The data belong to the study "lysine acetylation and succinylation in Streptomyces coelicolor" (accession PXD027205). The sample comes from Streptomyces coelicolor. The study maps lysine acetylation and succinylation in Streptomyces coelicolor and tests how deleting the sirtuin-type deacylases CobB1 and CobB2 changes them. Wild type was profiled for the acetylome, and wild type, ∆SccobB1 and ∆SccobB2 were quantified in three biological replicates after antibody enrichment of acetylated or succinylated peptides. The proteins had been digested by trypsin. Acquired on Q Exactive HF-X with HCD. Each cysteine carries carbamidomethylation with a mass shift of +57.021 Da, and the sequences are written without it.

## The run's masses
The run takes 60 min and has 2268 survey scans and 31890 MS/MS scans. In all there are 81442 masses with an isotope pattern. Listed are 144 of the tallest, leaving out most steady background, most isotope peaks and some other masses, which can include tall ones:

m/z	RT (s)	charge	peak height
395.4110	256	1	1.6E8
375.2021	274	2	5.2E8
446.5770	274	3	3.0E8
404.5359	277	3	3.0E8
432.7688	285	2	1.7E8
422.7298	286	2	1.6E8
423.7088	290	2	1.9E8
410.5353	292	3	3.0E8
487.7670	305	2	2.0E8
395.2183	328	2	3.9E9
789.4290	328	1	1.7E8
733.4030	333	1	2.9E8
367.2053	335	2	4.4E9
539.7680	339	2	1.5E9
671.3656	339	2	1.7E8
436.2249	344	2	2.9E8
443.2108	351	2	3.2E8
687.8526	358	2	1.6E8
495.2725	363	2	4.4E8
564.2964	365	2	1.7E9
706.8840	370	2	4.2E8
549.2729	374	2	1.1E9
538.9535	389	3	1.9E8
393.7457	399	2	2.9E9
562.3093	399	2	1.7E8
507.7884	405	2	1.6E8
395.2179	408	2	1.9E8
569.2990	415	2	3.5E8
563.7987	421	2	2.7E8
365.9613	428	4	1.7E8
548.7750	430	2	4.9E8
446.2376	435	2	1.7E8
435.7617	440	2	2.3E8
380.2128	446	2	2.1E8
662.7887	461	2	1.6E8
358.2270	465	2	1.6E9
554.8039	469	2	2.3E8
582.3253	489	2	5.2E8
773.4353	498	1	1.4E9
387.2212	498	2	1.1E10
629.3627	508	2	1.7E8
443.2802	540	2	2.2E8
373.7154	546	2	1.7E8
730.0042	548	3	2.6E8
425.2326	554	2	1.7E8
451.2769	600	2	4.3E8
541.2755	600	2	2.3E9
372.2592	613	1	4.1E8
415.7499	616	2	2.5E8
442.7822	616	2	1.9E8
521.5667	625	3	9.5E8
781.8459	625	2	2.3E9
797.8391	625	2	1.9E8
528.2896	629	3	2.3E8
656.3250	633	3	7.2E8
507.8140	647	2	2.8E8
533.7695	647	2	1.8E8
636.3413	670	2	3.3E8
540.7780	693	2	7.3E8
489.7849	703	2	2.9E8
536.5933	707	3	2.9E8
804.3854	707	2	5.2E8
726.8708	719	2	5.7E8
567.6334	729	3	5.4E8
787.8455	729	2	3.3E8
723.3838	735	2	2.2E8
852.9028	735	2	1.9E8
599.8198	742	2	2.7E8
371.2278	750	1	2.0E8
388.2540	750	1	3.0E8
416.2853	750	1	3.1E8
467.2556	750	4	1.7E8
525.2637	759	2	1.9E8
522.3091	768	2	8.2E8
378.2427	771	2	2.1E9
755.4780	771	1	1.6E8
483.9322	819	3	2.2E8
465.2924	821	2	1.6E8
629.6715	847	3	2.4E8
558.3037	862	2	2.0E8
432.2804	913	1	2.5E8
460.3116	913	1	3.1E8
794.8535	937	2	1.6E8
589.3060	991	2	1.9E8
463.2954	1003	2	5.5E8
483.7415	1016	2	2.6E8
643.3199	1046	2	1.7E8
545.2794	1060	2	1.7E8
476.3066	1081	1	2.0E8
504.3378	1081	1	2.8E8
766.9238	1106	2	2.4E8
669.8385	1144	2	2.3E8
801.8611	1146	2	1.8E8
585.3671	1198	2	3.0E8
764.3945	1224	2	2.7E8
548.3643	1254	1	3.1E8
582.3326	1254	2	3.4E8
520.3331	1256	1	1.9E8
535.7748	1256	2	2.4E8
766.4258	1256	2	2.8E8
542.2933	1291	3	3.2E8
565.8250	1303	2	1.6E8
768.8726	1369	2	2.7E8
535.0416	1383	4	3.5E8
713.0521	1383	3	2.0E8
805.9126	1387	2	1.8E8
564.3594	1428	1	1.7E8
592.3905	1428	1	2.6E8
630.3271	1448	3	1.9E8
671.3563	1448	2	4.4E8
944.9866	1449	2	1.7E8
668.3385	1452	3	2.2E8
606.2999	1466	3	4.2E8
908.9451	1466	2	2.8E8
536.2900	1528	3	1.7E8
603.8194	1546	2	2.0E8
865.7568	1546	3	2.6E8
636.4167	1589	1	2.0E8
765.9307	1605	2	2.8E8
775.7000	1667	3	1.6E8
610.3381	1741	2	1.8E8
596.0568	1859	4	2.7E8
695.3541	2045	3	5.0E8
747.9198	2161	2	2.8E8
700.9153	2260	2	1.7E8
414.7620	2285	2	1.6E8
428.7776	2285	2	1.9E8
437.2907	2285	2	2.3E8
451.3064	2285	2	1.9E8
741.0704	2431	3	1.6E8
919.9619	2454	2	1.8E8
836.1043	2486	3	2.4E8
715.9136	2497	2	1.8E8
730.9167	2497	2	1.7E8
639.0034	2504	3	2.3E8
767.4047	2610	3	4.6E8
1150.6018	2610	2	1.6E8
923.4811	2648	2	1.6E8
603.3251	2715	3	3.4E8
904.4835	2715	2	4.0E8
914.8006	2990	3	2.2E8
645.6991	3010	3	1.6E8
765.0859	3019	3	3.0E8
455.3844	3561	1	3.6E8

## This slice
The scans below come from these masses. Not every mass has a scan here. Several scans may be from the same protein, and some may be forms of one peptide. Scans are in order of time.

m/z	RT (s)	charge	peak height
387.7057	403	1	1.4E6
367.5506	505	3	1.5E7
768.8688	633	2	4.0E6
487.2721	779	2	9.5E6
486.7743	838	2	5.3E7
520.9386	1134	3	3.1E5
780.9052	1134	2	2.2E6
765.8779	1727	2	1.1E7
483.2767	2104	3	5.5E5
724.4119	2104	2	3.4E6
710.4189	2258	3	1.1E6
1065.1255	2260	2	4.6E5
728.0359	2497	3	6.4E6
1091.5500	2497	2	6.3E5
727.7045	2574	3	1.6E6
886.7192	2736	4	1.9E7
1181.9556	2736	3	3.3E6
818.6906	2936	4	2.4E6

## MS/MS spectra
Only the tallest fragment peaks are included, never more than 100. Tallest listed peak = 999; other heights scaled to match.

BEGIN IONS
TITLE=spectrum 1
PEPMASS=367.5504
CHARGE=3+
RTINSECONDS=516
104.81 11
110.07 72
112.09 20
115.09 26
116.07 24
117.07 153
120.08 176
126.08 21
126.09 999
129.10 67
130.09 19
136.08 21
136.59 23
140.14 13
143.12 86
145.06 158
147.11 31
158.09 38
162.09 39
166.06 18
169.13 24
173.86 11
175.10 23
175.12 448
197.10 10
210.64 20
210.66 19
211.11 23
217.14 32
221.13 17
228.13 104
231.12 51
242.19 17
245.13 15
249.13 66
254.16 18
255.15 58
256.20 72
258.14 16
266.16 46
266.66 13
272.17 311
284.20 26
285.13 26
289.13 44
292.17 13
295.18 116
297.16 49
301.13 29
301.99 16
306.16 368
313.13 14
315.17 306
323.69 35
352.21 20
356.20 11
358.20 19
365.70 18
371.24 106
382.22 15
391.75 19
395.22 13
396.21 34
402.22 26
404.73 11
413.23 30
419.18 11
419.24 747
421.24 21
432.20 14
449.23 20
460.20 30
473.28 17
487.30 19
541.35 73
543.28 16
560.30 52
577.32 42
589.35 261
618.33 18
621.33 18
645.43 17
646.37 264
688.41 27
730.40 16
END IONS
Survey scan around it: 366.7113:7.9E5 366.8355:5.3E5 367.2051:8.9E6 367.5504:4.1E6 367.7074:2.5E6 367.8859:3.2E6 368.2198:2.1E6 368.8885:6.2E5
Sequence: KHFFK[+42.0106]VPR
Assignment confidence: 99%
Source protein: Small ribosomal subunit protein uS5 (rpsE, P46790)
Peak identities: 175.12 y1, 272.17 y2, 136.59 y2(2+), 371.24 y3, 541.35 y4, 688.41 y5, 266.16 b2, 413.23 b3, 560.30 b4, 730.40 b5, 365.70 b5(2+), 158.09 y1-NH3, 254.16 y2-H2O, 255.15 y2-NH3, 249.13 b2-NH3, 395.22 b3-H2O, 396.21 b3-NH3, 543.28 b4-NH3, 432.20 HFF internal, 110.07 H immonium, 112.09 R-NH3 immonium, 120.08 F immonium, 126.09 K(ac)-NH3 immonium, 143.12 K(ac) immonium

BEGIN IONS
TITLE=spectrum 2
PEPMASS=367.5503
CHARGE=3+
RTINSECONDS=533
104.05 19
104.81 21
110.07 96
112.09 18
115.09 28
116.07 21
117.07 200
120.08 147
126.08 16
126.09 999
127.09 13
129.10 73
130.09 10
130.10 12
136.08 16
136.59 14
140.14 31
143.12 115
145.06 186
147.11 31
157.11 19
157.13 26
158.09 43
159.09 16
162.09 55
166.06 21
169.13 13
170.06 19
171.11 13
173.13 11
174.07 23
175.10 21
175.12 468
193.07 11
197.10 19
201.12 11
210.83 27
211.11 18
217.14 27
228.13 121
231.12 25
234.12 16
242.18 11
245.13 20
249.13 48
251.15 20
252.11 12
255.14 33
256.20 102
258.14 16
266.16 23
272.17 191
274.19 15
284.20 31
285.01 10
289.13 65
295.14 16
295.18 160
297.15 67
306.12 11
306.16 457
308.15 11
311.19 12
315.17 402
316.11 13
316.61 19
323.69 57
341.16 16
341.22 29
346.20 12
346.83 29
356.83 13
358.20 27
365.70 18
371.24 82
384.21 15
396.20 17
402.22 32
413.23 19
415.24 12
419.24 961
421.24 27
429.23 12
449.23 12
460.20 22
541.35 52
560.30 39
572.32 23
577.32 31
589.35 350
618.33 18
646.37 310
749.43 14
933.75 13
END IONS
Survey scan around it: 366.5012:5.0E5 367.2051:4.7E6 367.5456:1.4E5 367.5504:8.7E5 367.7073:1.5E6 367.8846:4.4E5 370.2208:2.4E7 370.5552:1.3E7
The same precursor as scan 1 and at about the same time. Shared peaks include scan 1's b3, b4, b5(2+), y1, y2, y2(2+), y3 and y4.
Sequence: KHFFK[+42.0106]VPR
Assignment confidence: 99%
Source protein: Small ribosomal subunit protein uS5 (rpsE, P46790)
Peak identities: 175.12 y1, 272.17 y2, 136.59 y2(2+), 371.24 y3, 541.35 y4, 266.16 b2, 413.23 b3, 560.30 b4, 365.70 b5(2+), 415.24 b6(2+), 157.11 y1-H2O, 158.09 y1-NH3, 255.14 y2-NH3, 249.13 b2-NH3, 396.20 b3-NH3, 110.07 H immonium, 112.09 R-NH3 immonium, 120.08 F immonium, 126.09 K(ac)-NH3 immonium, 143.12 K(ac) immonium

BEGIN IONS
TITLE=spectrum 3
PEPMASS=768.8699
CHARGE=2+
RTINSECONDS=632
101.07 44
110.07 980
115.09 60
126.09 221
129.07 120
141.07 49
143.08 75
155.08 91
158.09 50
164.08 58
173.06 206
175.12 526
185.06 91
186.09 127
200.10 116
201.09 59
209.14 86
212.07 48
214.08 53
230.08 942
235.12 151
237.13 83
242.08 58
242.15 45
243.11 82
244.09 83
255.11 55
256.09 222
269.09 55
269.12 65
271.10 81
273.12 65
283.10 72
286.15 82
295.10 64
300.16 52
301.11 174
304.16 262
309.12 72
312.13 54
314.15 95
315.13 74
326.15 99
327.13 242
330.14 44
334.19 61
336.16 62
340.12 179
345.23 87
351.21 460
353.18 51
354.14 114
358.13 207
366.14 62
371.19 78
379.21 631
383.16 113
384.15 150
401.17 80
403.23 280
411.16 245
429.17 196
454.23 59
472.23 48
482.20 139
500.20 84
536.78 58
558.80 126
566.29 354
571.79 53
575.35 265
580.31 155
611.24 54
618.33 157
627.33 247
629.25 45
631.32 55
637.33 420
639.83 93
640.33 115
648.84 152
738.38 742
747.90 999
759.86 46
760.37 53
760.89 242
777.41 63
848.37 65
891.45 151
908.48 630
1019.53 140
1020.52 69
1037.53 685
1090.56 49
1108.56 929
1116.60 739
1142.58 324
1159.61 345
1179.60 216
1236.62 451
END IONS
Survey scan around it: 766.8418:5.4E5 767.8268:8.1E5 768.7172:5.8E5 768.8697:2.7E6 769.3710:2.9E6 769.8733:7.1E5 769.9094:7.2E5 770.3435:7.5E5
Sequence: DGGAGAAEK[+42.0106]TAYVER
Assignment confidence: 99%
Source protein: Small ribosomal subunit protein uS5 (rpsE, P46790)
Peak identities: 175.12 y1, 304.16 y2, 403.23 y3, 566.29 y4, 637.33 y5, 738.38 y6, 908.48 y7, 1037.53 y8, 1108.56 y9, 1179.60 y10, 1236.62 y11, 173.06 b2, 230.08 b3, 301.11 b4, 358.13 b5, 429.17 b6, 500.20 b7, 629.25 b8, 158.09 y1-NH3, 286.15 y2-H2O, 891.45 y7-NH3, 1090.56 y9-H2O, 212.07 b3-H2O, 283.10 b4-H2O, 340.12 b5-H2O, 411.16 b6-H2O, 482.20 b7-H2O, 611.24 b8-H2O, 273.12 a4, 330.14 a5, 401.17 a6, 759.86 parent-H2O(2+), 101.07 GA-CO internal, 115.09 AA-CO internal, 129.07 GA internal, 143.08 AA internal, 186.09 GGA internal, 200.10 AGA internal, 201.09 AE internal, 243.11 GGAG internal, 300.16 EK[+42.0106] internal, 353.18 AEK[+42.0106]-H2O internal, 371.19 AEK[+42.0106] internal, 126.09 K(ac)-NH3 immonium, 760.37 parent-H2O(2+)+i

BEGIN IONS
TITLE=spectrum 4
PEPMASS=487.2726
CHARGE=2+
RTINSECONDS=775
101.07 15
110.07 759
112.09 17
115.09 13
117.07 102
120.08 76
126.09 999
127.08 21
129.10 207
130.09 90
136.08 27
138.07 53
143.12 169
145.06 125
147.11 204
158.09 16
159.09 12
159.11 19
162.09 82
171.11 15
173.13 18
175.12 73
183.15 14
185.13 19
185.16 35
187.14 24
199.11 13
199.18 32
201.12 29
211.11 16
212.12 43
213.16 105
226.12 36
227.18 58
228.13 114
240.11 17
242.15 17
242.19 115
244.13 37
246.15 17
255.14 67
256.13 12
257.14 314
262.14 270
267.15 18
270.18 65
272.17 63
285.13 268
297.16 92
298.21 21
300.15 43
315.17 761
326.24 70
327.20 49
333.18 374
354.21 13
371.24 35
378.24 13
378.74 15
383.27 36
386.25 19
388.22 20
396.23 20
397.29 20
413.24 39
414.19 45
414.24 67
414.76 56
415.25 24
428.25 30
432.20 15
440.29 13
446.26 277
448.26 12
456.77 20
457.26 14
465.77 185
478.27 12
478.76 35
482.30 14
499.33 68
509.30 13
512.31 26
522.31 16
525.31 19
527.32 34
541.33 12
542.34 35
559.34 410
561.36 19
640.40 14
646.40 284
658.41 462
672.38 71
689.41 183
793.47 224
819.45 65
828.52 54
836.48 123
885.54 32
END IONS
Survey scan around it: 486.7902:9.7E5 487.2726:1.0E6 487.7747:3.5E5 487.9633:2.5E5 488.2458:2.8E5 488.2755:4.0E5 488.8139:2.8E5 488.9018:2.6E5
Relative to scan 2, this peptide measures about 127.10 Da lighter. Shared peaks include that scan's y1, y2 and y3.
Sequence: HFFK[+43.0058]VPR
Assignment confidence: 75%
Source protein: Small ribosomal subunit protein uS5 (rpsE, P46790), if the peptide is right
Peak identities: 175.12 y1, 272.17 y2, 371.24 y3, 542.34 y4, 689.41 y5, 836.48 y6, 285.13 b2, 432.20 b3, 158.09 y1-NH3, 255.14 y2-NH3, 354.21 y3-NH3, 525.31 y4-NH3, 672.38 y5-NH3, 819.45 y6-NH3, 414.19 b3-H2O, 257.14 a2, 478.76 parent-NH3(2+), 110.07 H immonium, 112.09 R-NH3 immonium, 120.08 F immonium

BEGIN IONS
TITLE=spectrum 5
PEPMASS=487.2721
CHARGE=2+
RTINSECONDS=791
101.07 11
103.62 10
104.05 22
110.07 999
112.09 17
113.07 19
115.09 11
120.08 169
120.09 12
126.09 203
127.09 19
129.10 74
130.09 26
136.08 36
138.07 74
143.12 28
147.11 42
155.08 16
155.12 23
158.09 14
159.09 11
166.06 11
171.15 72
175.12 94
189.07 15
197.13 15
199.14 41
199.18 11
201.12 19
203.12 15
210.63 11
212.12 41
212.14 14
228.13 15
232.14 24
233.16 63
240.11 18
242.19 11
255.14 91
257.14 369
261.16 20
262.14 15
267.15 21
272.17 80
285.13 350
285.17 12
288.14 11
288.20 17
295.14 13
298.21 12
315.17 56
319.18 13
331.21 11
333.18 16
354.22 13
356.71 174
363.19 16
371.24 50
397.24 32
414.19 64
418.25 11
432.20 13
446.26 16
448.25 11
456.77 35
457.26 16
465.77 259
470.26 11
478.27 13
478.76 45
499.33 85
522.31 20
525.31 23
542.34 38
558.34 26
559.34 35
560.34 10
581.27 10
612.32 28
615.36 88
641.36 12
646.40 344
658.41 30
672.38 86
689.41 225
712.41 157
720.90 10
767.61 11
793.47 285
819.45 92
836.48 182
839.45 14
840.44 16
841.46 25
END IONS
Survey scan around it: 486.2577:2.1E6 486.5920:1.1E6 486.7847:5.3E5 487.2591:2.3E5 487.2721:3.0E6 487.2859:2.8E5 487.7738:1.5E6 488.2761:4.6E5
Relative to scan 2, this peptide measures about 127.10 Da lighter. Shared peaks include that scan's y1, y2 and y3.
Sequence: HFFK[+43.0058]VPR
Assignment confidence: 90%
Source protein: Small ribosomal subunit protein uS5 (rpsE, P46790)
Peak identities: 175.12 y1, 272.17 y2, 371.24 y3, 542.34 y4, 689.41 y5, 836.48 y6, 285.13 b2, 432.20 b3, 158.09 y1-NH3, 255.14 y2-NH3, 354.22 y3-NH3, 672.38 y5-NH3, 819.45 y6-NH3, 414.19 b3-H2O, 257.14 a2, 478.27 parent-H2O(2+), 478.76 parent-NH3(2+), 197.13 VP internal, 267.15 FF-CO internal, 295.14 FF internal, 319.18 FK[+43.0058] internal, 418.25 FK[+43.0058]V internal, 110.07 H immonium, 112.09 R-NH3 immonium, 120.08 F immonium

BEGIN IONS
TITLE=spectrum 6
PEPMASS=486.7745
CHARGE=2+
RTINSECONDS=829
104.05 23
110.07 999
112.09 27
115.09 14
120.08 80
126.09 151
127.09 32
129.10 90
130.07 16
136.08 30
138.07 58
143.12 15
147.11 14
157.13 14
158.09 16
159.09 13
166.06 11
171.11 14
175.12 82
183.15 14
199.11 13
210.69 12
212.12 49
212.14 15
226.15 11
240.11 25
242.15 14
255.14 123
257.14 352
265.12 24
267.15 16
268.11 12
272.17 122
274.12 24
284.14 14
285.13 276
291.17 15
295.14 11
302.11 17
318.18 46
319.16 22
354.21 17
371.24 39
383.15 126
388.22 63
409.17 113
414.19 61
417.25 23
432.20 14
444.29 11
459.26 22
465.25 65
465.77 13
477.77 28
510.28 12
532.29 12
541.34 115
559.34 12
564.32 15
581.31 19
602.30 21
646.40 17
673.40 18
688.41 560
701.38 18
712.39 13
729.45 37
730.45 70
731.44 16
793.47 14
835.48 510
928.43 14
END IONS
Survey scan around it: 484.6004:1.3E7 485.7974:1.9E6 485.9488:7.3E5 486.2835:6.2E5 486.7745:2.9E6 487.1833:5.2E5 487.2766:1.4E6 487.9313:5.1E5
Relative to scan 2, the neutral mass is about 128.09 Da lighter. Shared peaks include scan 2's y1, y2, y3 and y4. Shifted by that mass: scan 2's b3 to 285.13 (b2 here), b4 to 432.20 (b3 here).
Sequence: HFFK[+42.0106]VPR
Assignment confidence: 99%
Source protein: Small ribosomal subunit protein uS5 (rpsE, P46790)
Peak identities: 175.12 y1, 272.17 y2, 371.24 y3, 541.34 y4, 688.41 y5, 835.48 y6, 285.13 b2, 432.20 b3, 602.30 b4, 701.38 b5, 158.09 y1-NH3, 255.14 y2-NH3, 354.21 y3-NH3, 414.19 b3-H2O, 257.14 a2, 477.77 parent-H2O(2+), 267.15 FF-CO internal, 295.14 FF internal, 318.18 FK[+42.0106] internal, 417.25 FK[+42.0106]V internal, 465.25 FFK[+42.0106] internal, 564.32 FFK[+42.0106]V internal, 110.07 H immonium, 112.09 R-NH3 immonium, 120.08 F immonium, 126.09 K(ac)-NH3 immonium, 143.12 K(ac) immonium

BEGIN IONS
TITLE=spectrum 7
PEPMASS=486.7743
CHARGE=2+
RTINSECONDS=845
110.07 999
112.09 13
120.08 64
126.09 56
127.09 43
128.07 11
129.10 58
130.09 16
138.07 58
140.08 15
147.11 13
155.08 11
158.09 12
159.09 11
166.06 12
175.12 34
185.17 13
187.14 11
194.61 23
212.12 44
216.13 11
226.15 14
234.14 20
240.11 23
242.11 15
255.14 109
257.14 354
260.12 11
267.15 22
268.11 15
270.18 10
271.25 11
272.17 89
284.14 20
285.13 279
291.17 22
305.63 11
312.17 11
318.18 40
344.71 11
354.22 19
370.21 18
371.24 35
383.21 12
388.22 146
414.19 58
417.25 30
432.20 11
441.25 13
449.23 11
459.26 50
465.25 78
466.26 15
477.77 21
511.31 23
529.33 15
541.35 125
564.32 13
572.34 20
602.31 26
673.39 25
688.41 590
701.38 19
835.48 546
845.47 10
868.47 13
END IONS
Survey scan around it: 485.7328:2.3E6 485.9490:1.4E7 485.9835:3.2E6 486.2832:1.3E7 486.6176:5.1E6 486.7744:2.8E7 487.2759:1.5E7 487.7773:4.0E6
Same precursor as scan 6 and at about the same time. Shared peaks include scan 6's b4, b5, y1, y2, y3, y4, y5 and y6.
Sequence: HFFK[+42.0106]VPR
Assignment confidence: 99%
Source protein: Small ribosomal subunit protein uS5 (rpsE, P46790)
Peak identities: 175.12 y1, 272.17 y2, 371.24 y3, 541.35 y4, 688.41 y5, 344.71 y5(2+), 835.48 y6, 285.13 b2, 432.20 b3, 602.31 b4, 701.38 b5, 158.09 y1-NH3, 255.14 y2-NH3, 354.22 y3-NH3, 414.19 b3-H2O, 257.14 a2, 673.39 a5, 477.77 parent-H2O(2+), 270.18 K[+42.0106]V internal, 318.18 FK[+42.0106] internal, 417.25 FK[+42.0106]V internal, 465.25 FFK[+42.0106] internal, 564.32 FFK[+42.0106]V internal, 110.07 H immonium, 112.09 R-NH3 immonium, 120.08 F immonium, 126.09 K(ac)-NH3 immonium

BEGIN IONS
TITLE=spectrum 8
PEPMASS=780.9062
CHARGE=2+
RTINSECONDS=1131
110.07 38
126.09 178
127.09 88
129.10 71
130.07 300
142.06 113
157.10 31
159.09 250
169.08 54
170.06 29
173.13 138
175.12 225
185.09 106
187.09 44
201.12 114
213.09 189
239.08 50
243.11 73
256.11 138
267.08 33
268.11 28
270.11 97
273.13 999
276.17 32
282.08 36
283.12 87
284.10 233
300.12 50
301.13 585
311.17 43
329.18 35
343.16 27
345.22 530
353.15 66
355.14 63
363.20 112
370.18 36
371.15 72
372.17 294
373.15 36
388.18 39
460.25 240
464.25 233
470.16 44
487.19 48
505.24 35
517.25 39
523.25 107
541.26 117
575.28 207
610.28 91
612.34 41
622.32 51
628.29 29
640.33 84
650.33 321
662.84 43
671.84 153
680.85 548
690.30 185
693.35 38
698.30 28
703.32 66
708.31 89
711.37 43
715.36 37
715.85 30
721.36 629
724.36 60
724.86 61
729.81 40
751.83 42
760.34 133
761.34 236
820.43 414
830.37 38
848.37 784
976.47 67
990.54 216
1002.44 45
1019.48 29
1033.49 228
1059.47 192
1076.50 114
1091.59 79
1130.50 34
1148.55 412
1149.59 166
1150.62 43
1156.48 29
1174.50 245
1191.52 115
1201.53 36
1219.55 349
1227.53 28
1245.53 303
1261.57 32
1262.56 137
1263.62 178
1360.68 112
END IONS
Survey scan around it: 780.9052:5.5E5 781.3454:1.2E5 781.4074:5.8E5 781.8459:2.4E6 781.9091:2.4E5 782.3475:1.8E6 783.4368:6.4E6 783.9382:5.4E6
Sequence: ISPDGTK[+42.0106]VAWTSTR
Assignment confidence: 99%
Source protein: Tricorn protease homolog 1 (tri1, Q9RDE2)
Peak identities: 175.12 y1, 276.17 y2, 363.20 y3, 464.25 y4, 650.33 y5, 721.36 y6, 820.43 y7, 990.54 y8, 1091.59 y9, 1263.62 y11, 1360.68 y12, 680.85 y12(2+), 724.36 y13(2+), 201.12 b2, 671.84 y12-H2O(2+), 715.36 y13-H2O(2+), 715.85 y13-NH3(2+), 173.13 a2, 270.11 PDG internal, 300.12 SPD internal, 311.17 GTK[+42.0106]-H2O internal, 329.18 GTK[+42.0106] internal, 371.15 PDGT internal, 541.26 PDGTK[+42.0106] internal, 640.33 PDGTK[+42.0106]V internal, 126.09 K(ac)-NH3 immonium, 159.09 W immonium, 724.86 y13(2+)+i

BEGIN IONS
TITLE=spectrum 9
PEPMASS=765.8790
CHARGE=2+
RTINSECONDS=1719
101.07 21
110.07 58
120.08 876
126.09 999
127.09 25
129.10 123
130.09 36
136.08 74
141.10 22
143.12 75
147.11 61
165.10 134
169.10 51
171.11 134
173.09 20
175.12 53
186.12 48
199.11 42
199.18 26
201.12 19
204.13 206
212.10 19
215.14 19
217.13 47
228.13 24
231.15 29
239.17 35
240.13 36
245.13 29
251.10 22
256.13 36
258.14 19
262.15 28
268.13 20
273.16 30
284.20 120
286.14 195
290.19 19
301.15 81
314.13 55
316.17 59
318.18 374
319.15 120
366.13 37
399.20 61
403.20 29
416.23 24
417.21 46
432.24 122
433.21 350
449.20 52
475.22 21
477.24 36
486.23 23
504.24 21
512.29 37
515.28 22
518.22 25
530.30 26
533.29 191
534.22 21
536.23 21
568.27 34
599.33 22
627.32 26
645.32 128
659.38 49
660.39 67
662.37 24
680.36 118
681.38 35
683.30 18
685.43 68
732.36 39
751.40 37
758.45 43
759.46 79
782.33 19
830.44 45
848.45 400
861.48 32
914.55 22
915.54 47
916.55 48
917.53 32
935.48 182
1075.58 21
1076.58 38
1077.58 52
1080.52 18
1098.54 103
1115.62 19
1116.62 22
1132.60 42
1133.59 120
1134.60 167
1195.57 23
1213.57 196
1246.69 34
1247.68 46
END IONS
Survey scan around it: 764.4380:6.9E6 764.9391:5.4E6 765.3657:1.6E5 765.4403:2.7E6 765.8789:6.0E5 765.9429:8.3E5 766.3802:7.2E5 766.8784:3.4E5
Sequence: FK[+42.0106]DYSPAFTLDGK
Assignment confidence: 99%
Source protein: Tricorn protease homolog 1 (tri1, Q9RDE2)
Peak identities: 147.11 y1, 204.13 y2, 432.24 y4, 533.29 y5, 680.36 y6, 751.40 y7, 848.45 y8, 935.48 y9, 1098.54 y10, 1213.57 y11, 318.18 b2, 433.21 b3, 683.30 b5, 129.10 y1-H2O, 130.09 y1-NH3, 186.12 y2-H2O, 515.28 y5-H2O, 830.44 y8-H2O, 1080.52 y10-H2O, 301.15 b2-NH3, 1195.57 b10-NH3, 290.19 a2, 141.10 PA-CO internal, 169.10 PA internal, 215.14 TL internal, 251.10 YS internal, 256.13 SPA internal, 258.14 K[+42.0106]D-CO internal, 286.14 K[+42.0106]D internal, 316.17 PAF internal, 366.13 DYS internal, 403.20 SPAF internal, 417.21 PAFT internal, 449.20 K[+42.0106]DY internal, 530.30 PAFTL internal, 536.23 K[+42.0106]DYS internal, 645.32 PAFTLD internal, 120.08 F immonium, 126.09 K(ac)-NH3 immonium, 136.08 Y immonium, 143.12 K(ac) immonium

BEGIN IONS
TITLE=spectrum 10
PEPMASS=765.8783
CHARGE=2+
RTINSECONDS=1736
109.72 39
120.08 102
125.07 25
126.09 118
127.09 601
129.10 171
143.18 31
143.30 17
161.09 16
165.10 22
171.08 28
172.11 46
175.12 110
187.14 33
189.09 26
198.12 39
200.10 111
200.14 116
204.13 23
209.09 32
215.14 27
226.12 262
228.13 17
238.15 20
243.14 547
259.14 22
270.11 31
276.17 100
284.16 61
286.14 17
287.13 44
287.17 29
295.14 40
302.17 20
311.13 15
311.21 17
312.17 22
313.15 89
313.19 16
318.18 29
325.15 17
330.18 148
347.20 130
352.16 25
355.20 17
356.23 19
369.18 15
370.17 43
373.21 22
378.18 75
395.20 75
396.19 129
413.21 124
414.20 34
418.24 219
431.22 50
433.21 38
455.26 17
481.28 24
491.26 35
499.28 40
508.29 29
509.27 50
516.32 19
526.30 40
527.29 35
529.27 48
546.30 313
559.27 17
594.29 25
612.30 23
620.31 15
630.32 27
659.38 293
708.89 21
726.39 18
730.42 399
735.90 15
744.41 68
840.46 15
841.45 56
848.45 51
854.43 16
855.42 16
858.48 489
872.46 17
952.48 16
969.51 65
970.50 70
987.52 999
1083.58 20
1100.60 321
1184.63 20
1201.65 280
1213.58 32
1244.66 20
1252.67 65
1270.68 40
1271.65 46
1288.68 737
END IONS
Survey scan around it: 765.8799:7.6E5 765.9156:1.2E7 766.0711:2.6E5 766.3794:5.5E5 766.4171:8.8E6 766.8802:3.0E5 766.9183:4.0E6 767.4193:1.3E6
Sequence: FKDYSPAFTLDGK[+42.0106]
Assignment confidence: 55%
Source protein: Tricorn protease homolog 1 (tri1, Q9RDE2), if the peptide is right
Peak identities: 276.17 b2, 228.13 y2-H2O, 872.46 y8-H2O, 259.14 b2-NH3, 396.19 b7-H2O(2+), 120.08 F immonium, 126.09 K(ac)-NH3 immonium

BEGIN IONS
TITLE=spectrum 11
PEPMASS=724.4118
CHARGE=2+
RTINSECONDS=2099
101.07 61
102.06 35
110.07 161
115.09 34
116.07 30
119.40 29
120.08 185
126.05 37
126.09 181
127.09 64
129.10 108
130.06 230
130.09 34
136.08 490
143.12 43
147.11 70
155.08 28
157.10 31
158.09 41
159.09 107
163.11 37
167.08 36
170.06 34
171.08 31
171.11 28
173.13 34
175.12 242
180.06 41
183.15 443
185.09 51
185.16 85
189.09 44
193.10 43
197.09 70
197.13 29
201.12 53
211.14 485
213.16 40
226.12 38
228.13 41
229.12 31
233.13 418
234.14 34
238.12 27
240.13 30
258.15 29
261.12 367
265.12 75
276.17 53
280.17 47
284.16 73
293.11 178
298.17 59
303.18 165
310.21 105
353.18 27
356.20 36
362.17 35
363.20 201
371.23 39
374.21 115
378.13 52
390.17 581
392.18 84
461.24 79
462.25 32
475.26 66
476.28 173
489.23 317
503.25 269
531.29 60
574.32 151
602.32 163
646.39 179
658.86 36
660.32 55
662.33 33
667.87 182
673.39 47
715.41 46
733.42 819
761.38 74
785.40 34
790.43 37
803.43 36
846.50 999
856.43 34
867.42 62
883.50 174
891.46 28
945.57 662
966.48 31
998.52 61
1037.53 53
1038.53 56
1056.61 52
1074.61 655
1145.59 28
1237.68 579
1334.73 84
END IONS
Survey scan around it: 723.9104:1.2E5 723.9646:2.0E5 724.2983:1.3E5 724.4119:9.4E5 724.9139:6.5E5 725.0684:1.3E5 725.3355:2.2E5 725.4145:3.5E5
Sequence: LPYEVLSK[+42.0106]ISTR
Assignment confidence: 99%
Source protein: GMP synthase [glutamine-hydrolyzing] (guaA, Q9L0H2)
Peak identities: 175.12 y1, 276.17 y2, 363.20 y3, 476.28 y4, 646.39 y5, 733.42 y6, 846.50 y7, 945.57 y8, 1074.61 y9, 1237.68 y10, 1334.73 y11, 667.87 y11(2+), 211.14 b2, 374.21 b3, 503.25 b4, 602.32 b5, 158.09 y1-NH3, 1056.61 y9-H2O, 658.86 y11-H2O(2+), 356.20 b3-H2O, 183.15 a2, 475.26 a4, 574.32 a5, 171.08 ST-H2O internal, 173.13 LS-CO internal, 185.16 VL-CO internal, 189.09 ST internal, 201.12 LS internal, 213.16 VL internal, 229.12 EV internal, 233.13 PY-CO internal, 240.13 SK[+42.0106]-H2O internal, 258.15 SK[+42.0106] internal, 261.12 PY internal, 265.12 YE-CO internal, 293.11 YE internal, 371.23 LSK[+42.0106] internal, 390.17 PYE internal, 392.18 YEV internal, 489.23 PYEV internal, 102.06 E immonium, 126.09 K(ac)-NH3 immonium, 136.08 Y immonium, 143.12 K(ac) immonium

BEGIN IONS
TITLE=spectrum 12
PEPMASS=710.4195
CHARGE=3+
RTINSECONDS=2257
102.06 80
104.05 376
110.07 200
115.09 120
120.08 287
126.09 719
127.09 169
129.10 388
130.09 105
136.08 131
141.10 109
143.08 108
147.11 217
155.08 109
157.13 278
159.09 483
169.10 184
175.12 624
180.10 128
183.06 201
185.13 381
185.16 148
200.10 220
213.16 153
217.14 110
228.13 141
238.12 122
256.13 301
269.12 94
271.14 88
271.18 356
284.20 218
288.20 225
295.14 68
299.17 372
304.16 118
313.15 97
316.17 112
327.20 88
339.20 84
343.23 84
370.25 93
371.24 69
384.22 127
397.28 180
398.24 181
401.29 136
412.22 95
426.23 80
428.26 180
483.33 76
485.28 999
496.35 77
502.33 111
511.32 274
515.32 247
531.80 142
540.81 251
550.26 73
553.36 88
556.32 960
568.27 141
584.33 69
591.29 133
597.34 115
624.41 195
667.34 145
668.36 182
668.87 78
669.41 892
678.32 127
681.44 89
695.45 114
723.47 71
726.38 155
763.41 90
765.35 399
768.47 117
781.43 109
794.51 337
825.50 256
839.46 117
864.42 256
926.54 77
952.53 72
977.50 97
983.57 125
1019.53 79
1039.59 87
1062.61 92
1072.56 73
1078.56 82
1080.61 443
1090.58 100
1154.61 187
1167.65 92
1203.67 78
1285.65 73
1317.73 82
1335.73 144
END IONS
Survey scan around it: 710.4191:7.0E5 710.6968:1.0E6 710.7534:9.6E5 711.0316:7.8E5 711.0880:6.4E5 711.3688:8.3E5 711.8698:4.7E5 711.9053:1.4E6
Sequence: AAGVVLLK[+42.0106]PASPGTGVIAGGPVR
Assignment confidence: 99%
Source protein: Small ribosomal subunit protein uS5 (rpsE, P46790)
Peak identities: 175.12 y1, 371.24 y3, 428.26 y4, 485.28 y5, 556.32 y6, 669.41 y7, 768.47 y8, 825.50 y9, 926.54 y10, 983.57 y11, 1080.61 y12, 540.81 y12(2+), 1167.65 y13, 584.33 y13(2+), 1335.73 y15, 143.08 b2, 200.10 b3, 299.17 b4, 398.24 b5, 511.32 b6, 624.41 b7, 794.51 b8, 1062.61 y12-H2O, 531.80 y12-H2O(2+), 1317.73 y15-H2O, 115.09 a2, 271.18 a4, 370.25 a5, 483.33 a6, 228.13 AGV internal, 238.12 PAS-H2O internal, 256.13 PAS internal, 284.20 VIA internal, 313.15 ASPG internal, 327.20 AGVV internal, 339.20 K[+42.0106]PA internal, 397.28 LLK[+42.0106] internal, 412.22 PGTGV internal, 126.09 K(ac)-NH3 immonium

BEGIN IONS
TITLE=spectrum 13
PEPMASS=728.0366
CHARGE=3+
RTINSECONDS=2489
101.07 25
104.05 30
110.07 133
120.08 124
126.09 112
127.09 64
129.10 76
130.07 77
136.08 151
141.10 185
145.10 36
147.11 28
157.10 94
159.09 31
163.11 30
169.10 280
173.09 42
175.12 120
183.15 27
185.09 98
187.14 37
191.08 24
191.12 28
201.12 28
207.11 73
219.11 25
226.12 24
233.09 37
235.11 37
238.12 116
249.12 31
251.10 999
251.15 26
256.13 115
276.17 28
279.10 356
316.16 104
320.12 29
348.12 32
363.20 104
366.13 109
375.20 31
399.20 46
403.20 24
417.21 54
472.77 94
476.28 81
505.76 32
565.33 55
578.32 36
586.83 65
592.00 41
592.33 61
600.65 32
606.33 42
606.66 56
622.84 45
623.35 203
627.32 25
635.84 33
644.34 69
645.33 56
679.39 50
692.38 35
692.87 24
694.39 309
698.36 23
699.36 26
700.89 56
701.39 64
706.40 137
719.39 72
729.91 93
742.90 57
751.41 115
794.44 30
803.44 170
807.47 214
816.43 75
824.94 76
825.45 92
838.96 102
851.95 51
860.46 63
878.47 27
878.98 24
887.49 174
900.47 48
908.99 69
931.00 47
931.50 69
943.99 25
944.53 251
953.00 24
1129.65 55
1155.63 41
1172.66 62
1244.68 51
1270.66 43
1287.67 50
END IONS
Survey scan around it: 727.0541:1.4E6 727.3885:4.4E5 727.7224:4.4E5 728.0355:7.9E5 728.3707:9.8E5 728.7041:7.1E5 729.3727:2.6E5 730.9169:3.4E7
Sequence: DYSPAFTLDGK[+43.0058]HLAFLSTR
Assignment confidence: 90%
Source protein: Tricorn protease homolog 1 (tri1, Q9RDE2)
Peak identities: 175.12 y1, 276.17 y2, 363.20 y3, 476.28 y4, 623.35 y5, 694.39 y6, 807.47 y7, 944.53 y8, 472.77 y8(2+), 1172.66 y10, 586.83 y10(2+), 1287.67 y11, 644.34 y11(2+), 700.89 y12(2+), 751.41 y13(2+), 824.94 y14(2+), 860.46 y15(2+), 908.99 y16(2+), 279.10 b2, 366.13 b3, 606.33 y5-NH3, 1155.63 y10-NH3, 578.32 y10-NH3(2+), 1270.66 y11-NH3, 635.84 y11-NH3(2+), 692.38 y12-NH3(2+), 742.90 y13-NH3(2+), 816.43 y14-NH3(2+), 851.95 y15-NH3(2+), 900.47 y16-NH3(2+), 943.99 y17-NH3(2+), 348.12 b3-H2O, 251.10 a2, 141.10 PA-CO internal, 157.10 SP-CO internal, 169.10 PA internal, 185.09 SP internal, 191.12 AF-CO internal, 201.12 LS internal, 219.11 AF internal, 238.12 SPA-H2O internal, 249.12 FT internal, 251.15 HL internal, 256.13 SPA internal, 316.16 PAF internal, 403.20 SPAF internal, 417.21 PAFT internal, 645.33 PAFTLD internal, 110.07 H immonium, 120.08 F immonium, 136.08 Y immonium, 701.39 y12(2+)+i, 825.45 y14(2+)+i

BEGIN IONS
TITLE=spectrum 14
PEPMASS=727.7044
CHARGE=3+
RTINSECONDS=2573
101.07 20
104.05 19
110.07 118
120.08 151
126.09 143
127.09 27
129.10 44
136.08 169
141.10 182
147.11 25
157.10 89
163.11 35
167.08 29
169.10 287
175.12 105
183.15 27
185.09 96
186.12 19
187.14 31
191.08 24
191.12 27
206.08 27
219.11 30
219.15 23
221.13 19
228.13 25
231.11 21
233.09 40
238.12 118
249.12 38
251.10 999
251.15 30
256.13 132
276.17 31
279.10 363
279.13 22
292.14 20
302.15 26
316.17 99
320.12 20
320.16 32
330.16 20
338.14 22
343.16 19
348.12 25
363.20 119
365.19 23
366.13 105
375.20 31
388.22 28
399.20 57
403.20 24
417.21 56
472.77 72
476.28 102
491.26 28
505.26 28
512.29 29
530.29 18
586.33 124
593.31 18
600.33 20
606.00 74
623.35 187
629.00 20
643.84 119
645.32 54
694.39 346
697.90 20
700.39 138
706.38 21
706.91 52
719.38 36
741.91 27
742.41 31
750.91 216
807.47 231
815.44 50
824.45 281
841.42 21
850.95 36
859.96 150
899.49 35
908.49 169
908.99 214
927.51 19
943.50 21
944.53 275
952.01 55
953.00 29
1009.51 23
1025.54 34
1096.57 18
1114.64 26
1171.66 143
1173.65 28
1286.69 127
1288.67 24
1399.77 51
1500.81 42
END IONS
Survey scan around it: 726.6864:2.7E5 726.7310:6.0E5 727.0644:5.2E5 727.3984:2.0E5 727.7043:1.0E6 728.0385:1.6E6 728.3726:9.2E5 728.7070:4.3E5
Against scan 13, this peptide measures about 1.00 Da lighter. The peaks in common include that scan's y2, y3, y4, y5, y6, y7, y8 and y8(2+). Moved by the same mass, divided by the ion's charge: scan 13's y10 to 1171.66, y10(2+) to 586.33, y11 to 1286.69, y11(2+) to 643.84, y12(2+) to 700.39.
Sequence: DYSPAFTLDGK[+42.0106]HLAFLSTR
Assignment confidence: 99%
Source protein: Tricorn protease homolog 1 (tri1, Q9RDE2)
Peak identities: 175.12 y1, 276.17 y2, 363.20 y3, 476.28 y4, 623.35 y5, 694.39 y6, 807.47 y7, 944.53 y8, 472.77 y8(2+), 1114.64 y9, 1171.66 y10, 586.33 y10(2+), 1286.69 y11, 643.84 y11(2+), 1399.77 y12, 700.39 y12(2+), 1500.81 y13, 750.91 y13(2+), 824.45 y14(2+), 859.96 y15(2+), 908.49 y16(2+), 606.00 y16(3+), 952.01 y17(2+), 279.10 b2, 366.13 b3, 927.51 y8-NH3, 741.91 y13-H2O(2+), 815.44 y14-H2O(2+), 850.95 y15-H2O(2+), 899.49 y16-H2O(2+), 348.12 b3-H2O, 251.10 a2, 338.14 a3, 141.10 PA-CO internal, 157.10 SP-CO internal, 167.08 SP-H2O internal, 169.10 PA internal, 185.09 SP internal, 191.12 AF-CO internal, 219.11 AF internal, 221.13 FT-CO internal, 228.13 GK[+42.0106] internal, 231.11 FT-H2O internal, 238.12 SPA-H2O internal, 249.12 FT internal, 251.15 HL internal, 256.13 SPA internal, 316.17 PAF internal, 320.16 AFT internal, 330.16 TLD internal, 343.16 DGK[+42.0106] internal, 365.19 GK[+42.0106]H internal, 403.20 SPAF internal, 417.21 PAFT internal, 645.32 PAFTLD internal, 110.07 H immonium, 120.08 F immonium, 126.09 K(ac)-NH3 immonium, 136.08 Y immonium, 742.41 y13-H2O(2+)+i, 908.99 y16(2+)+i

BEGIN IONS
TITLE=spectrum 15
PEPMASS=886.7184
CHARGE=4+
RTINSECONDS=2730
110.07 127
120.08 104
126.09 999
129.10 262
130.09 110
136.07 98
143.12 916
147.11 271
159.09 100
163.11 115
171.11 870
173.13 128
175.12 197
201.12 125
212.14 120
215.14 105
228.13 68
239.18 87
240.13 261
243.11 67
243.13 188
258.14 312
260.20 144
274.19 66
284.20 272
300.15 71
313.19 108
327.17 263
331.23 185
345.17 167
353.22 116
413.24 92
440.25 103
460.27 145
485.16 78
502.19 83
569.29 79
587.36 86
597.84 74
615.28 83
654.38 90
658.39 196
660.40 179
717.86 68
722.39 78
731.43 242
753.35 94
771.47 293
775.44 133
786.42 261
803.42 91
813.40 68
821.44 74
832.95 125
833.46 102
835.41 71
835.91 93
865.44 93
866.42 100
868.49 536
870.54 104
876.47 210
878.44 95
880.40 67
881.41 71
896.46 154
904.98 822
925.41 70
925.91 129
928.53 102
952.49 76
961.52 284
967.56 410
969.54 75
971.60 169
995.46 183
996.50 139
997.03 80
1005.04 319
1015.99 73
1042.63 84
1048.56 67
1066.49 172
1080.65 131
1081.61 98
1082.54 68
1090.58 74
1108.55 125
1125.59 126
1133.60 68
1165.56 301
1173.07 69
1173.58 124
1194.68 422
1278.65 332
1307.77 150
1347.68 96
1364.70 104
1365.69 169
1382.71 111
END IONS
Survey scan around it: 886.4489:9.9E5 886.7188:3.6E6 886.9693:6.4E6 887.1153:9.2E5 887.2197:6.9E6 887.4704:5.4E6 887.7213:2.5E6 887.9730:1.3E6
Sequence: AVLECAGIHDVLSK[+42.0106]SLGSDNQINIVHATVEALK
Assignment confidence: 99%
Source protein: Small ribosomal subunit protein uS5 (rpsE, P46790)
Peak identities: 147.11 y1, 260.20 y2, 331.23 y3, 460.27 y4, 660.40 y6, 731.43 y7, 868.49 y8, 967.56 y9, 1080.65 y10, 1194.68 y11, 597.84 y11(2+), 1307.77 y12, 654.38 y12(2+), 775.44 y14(2+), 832.95 y15(2+), 876.47 y16(2+), 904.98 y17(2+), 961.52 y18(2+), 1005.04 y19(2+), 1133.60 y21(2+), 171.11 b2, 284.20 b3, 413.24 b4, 1066.49 b10, 1165.56 b11, 1278.65 b12, 1365.69 b13, 129.10 y1-H2O, 130.09 y1-NH3, 896.46 y17-NH3(2+), 1347.68 b13-H2O, 803.42 b15-NH3(2+), 143.12 a2, 173.13 LS-CO internal, 201.12 LS internal, 215.14 LE-CO internal, 228.13 IN internal, 240.13 SK[+42.0106]-H2O internal, 243.11 NQ internal, 243.13 LE internal, 258.14 SK[+42.0106] internal, 300.15 VEA internal, 327.17 SK[+42.0106]S-H2O internal, 345.17 SK[+42.0106]S internal, 110.07 H immonium, 126.09 K(ac)-NH3 immonium

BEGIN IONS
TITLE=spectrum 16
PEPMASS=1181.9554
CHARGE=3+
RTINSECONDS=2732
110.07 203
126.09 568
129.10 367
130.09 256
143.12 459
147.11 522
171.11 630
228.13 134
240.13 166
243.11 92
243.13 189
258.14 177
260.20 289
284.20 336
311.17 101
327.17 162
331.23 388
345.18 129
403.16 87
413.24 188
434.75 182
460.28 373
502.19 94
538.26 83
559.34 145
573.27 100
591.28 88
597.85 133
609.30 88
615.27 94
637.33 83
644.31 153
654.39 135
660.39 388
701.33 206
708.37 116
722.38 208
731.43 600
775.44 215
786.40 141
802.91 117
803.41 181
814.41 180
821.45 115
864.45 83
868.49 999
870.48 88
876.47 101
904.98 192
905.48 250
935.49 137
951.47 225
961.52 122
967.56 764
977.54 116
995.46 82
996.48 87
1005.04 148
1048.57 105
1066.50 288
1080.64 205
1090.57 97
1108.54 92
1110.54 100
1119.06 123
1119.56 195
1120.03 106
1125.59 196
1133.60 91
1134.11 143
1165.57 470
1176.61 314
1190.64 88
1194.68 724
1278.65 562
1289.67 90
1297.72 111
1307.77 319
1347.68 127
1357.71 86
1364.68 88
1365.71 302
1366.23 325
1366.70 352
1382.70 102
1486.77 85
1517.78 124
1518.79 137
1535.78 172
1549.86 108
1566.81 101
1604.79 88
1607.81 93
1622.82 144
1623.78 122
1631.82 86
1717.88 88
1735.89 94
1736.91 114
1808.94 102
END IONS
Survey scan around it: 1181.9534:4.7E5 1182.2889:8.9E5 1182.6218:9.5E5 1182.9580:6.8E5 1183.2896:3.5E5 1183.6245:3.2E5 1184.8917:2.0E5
The same neutral mass as scan 15, at another charge and at about the same time. The peaks in common include that scan's y12, y12(2+), y14(2+), y16(2+), y17(2+), y18(2+), y19(2+) and y21(2+).
Sequence: AVLECAGIHDVLSK[+42.0106]SLGSDNQINIVHATVEALK
Assignment confidence: 99%
Source protein: Small ribosomal subunit protein uS5 (rpsE, P46790)
Peak identities: 147.11 y1, 260.20 y2, 331.23 y3, 460.28 y4, 559.34 y5, 660.39 y6, 731.43 y7, 868.49 y8, 434.75 y8(2+), 967.56 y9, 1080.64 y10, 1194.68 y11, 597.85 y11(2+), 1307.77 y12, 654.39 y12(2+), 1549.86 y14, 775.44 y14(2+), 876.47 y16(2+), 1808.94 y17, 904.98 y17(2+), 961.52 y18(2+), 1005.04 y19(2+), 1133.60 y21(2+), 1736.91 y32(2+), 171.11 b2, 284.20 b3, 413.24 b4, 573.27 b5, 644.31 b6, 701.33 b7, 814.41 b8, 951.47 b9, 1066.50 b10, 1165.57 b11, 1278.65 b12, 1535.78 b14, 1622.82 b15, 1735.89 b16, 1119.06 b21(2+), 129.10 y1-H2O, 130.09 y1-NH3, 1347.68 b13-H2O, 1517.78 b14-H2O, 1604.79 b15-H2O, 802.91 b15-H2O(2+), 1717.88 b16-H2O, 1110.54 b21-NH3(2+), 143.12 a2, 228.13 IN internal, 240.13 SK[+42.0106]-H2O internal, 243.11 NQ internal, 243.13 LE internal, 258.14 SK[+42.0106] internal, 327.17 SK[+42.0106]S-H2O internal, 345.18 SK[+42.0106]S internal, 403.16 LEC internal, 110.07 H immonium, 126.09 K(ac)-NH3 immonium, 803.41 b15-H2O(2+)+i, 905.48 y17(2+)+i, 1119.56 b21(2+)+i, 1134.11 y21(2+)+i, 1518.79 b14-H2O+i

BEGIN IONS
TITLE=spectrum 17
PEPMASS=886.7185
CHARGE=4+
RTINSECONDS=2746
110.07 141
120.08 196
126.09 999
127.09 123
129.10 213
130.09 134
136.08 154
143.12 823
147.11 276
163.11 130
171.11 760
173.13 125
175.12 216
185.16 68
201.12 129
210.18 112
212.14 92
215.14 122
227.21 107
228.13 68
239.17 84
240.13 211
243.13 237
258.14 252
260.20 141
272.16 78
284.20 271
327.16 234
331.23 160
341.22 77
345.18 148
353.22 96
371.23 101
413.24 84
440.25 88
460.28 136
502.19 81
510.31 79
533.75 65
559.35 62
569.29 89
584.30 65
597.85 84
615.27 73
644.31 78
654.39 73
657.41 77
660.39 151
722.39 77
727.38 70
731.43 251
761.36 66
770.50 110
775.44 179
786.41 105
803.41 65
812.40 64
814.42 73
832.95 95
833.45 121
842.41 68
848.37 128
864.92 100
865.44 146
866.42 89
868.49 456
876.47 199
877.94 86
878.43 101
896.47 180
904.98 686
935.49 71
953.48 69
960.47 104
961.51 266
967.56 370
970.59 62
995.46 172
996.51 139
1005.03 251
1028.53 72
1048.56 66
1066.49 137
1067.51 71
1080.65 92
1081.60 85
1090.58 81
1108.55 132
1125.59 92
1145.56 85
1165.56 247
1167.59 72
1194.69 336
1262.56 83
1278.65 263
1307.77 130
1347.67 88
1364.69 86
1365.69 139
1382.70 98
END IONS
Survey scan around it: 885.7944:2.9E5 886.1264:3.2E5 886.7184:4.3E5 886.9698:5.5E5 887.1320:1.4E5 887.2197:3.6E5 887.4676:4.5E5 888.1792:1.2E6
The same precursor as scan 15 and at about the same time. Recurring here: scan 15's y12, y12(2+), y14(2+), y15(2+), y16(2+), y17(2+), y18(2+) and y19(2+).
Sequence: AVLECAGIHDVLSK[+42.0106]SLGSDNQINIVHATVEALK
Assignment confidence: 99%
Source protein: Small ribosomal subunit protein uS5 (rpsE, P46790)
Peak identities: 147.11 y1, 260.20 y2, 331.23 y3, 460.28 y4, 559.35 y5, 660.39 y6, 731.43 y7, 868.49 y8, 967.56 y9, 1080.65 y10, 1194.69 y11, 597.85 y11(2+), 1307.77 y12, 654.39 y12(2+), 775.44 y14(2+), 832.95 y15(2+), 876.47 y16(2+), 904.98 y17(2+), 961.51 y18(2+), 1005.03 y19(2+), 171.11 b2, 284.20 b3, 413.24 b4, 644.31 b6, 814.42 b8, 1066.49 b10, 533.75 b10(2+), 1165.56 b11, 1278.65 b12, 1365.69 b13, 129.10 y1-H2O, 130.09 y1-NH3, 896.47 y17-NH3(2+), 1347.67 b13-H2O, 803.41 b15-NH3(2+), 143.12 a2, 786.41 a8, 173.13 LS-CO internal, 201.12 LS internal, 215.14 LE-CO internal, 228.13 IN internal, 240.13 SK[+42.0106]-H2O internal, 243.13 LE internal, 258.14 SK[+42.0106] internal, 272.16 ATV internal, 327.16 SK[+42.0106]S-H2O internal, 341.22 INI internal, 345.18 SK[+42.0106]S internal, 353.22 LSK[+42.0106]-H2O internal, 371.23 LSK[+42.0106] internal, 110.07 H immonium, 126.09 K(ac)-NH3 immonium, 833.45 y15(2+)+i

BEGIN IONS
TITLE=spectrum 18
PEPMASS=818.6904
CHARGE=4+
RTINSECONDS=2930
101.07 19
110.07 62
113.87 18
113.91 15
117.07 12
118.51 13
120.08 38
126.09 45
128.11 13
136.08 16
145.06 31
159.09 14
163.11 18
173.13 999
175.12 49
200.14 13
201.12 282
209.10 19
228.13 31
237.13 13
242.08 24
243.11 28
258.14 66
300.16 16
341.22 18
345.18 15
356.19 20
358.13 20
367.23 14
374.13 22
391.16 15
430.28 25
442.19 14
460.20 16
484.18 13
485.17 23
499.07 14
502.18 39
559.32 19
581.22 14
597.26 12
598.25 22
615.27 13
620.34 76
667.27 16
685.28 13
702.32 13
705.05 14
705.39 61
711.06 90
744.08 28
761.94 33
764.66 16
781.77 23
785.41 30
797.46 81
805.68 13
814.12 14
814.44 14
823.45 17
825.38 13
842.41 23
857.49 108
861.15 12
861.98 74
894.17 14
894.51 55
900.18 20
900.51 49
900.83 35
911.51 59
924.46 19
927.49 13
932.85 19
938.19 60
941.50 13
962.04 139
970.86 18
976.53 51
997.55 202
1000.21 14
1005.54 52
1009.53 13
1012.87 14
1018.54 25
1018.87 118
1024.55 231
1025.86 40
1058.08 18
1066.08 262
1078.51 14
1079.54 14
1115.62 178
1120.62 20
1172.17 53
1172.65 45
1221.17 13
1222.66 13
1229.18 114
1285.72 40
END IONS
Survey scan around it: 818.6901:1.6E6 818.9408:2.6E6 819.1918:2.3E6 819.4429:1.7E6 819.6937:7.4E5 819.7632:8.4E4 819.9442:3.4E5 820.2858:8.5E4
Sequence: SLGSDNQINIVHATVEALK[+42.0106]GLQRPEEIAAR
Assignment confidence: 99%
Source protein: Small ribosomal subunit protein uS5 (rpsE, P46790)
Peak identities: 175.12 y1, 430.28 y4, 559.32 y5, 785.41 y7, 620.34 y11(2+), 705.39 y12(2+), 761.94 y13(2+), 797.46 y14(2+), 861.98 y15(2+), 911.51 y16(2+), 962.04 y17(2+), 997.55 y18(2+), 1066.08 y19(2+), 711.06 y19(3+), 1115.62 y20(2+), 744.08 y20(3+), 1172.17 y21(2+), 781.77 y21(3+), 1229.18 y22(2+), 1285.72 y23(2+), 857.49 y23(3+), 900.18 y24(3+), 938.19 y25(3+), 976.53 y26(3+), 1005.54 y27(3+), 1024.55 y28(3+), 201.12 b2, 258.14 b3, 345.18 b4, 460.20 b5, 702.32 b7, 1009.53 b28(3+), 1222.66 y11-NH3, 442.19 b5-H2O, 685.28 b7-NH3, 173.13 a2, 814.44 parent-NH3(4+), 117.07 GS-CO internal, 145.06 GS internal, 200.14 IN-CO internal, 209.10 HA internal, 228.13 IN internal, 237.13 VH internal, 243.11 NQ internal, 300.16 VEA internal, 341.22 INI internal, 356.19 NQI internal, 358.13 DNQ internal, 374.13 GSDN internal, 101.07 Q immonium, 110.07 H immonium, 126.09 K(ac)-NH3 immonium, 900.51 y24(3+)+i

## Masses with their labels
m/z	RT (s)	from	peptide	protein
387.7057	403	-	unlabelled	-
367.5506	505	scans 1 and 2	KHFFK[+42.0106]VPR	rpsE
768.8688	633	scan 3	DGGAGAAEK[+42.0106]TAYVER	rpsE
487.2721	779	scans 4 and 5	HFFK[+43.0058]VPR	rpsE
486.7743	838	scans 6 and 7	HFFK[+42.0106]VPR	rpsE
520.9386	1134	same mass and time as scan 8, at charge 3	ISPDGTK[+42.0106]VAWTSTR	tri1
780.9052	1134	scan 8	ISPDGTK[+42.0106]VAWTSTR	tri1
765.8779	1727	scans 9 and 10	FK[+42.0106]DYSPAFTLDGK	tri1
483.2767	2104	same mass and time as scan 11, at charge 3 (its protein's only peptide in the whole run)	LPYEVLSK[+42.0106]ISTR	guaA (rests on one peptide)
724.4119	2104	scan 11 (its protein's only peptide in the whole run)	LPYEVLSK[+42.0106]ISTR	guaA (rests on one peptide)
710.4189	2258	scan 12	AAGVVLLK[+42.0106]PASPGTGVIAGGPVR	rpsE
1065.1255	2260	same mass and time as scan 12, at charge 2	AAGVVLLK[+42.0106]PASPGTGVIAGGPVR	rpsE
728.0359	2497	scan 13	DYSPAFTLDGK[+43.0058]HLAFLSTR	tri1
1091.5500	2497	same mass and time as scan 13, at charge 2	DYSPAFTLDGK[+43.0058]HLAFLSTR	tri1
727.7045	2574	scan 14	DYSPAFTLDGK[+42.0106]HLAFLSTR	tri1
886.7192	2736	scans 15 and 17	AVLECAGIHDVLSK[+42.0106]SLGSDNQINIVHATVEALK	rpsE
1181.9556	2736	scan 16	AVLECAGIHDVLSK[+42.0106]SLGSDNQINIVHATVEALK	rpsE
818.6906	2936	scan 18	SLGSDNQINIVHATVEALK[+42.0106]GLQRPEEIAAR	rpsE

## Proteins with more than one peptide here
- Scans 1, 2, 3, 5, 6, 7, 12, 15, 16, 17 and 18: 6 peptides of Small ribosomal subunit protein uS5 (rpsE, P46790). These scans cover residues 23-37, 92-99 and 113-179 of its 201 residues. Scan 4 may belong here too.
- Scans 8, 9, 13 and 14: 3 peptides of Tricorn protease homolog 1 (tri1, Q9RDE2). These scans cover residues 55-68 and 469-489 of its 1067 residues. Scan 10 may belong here too.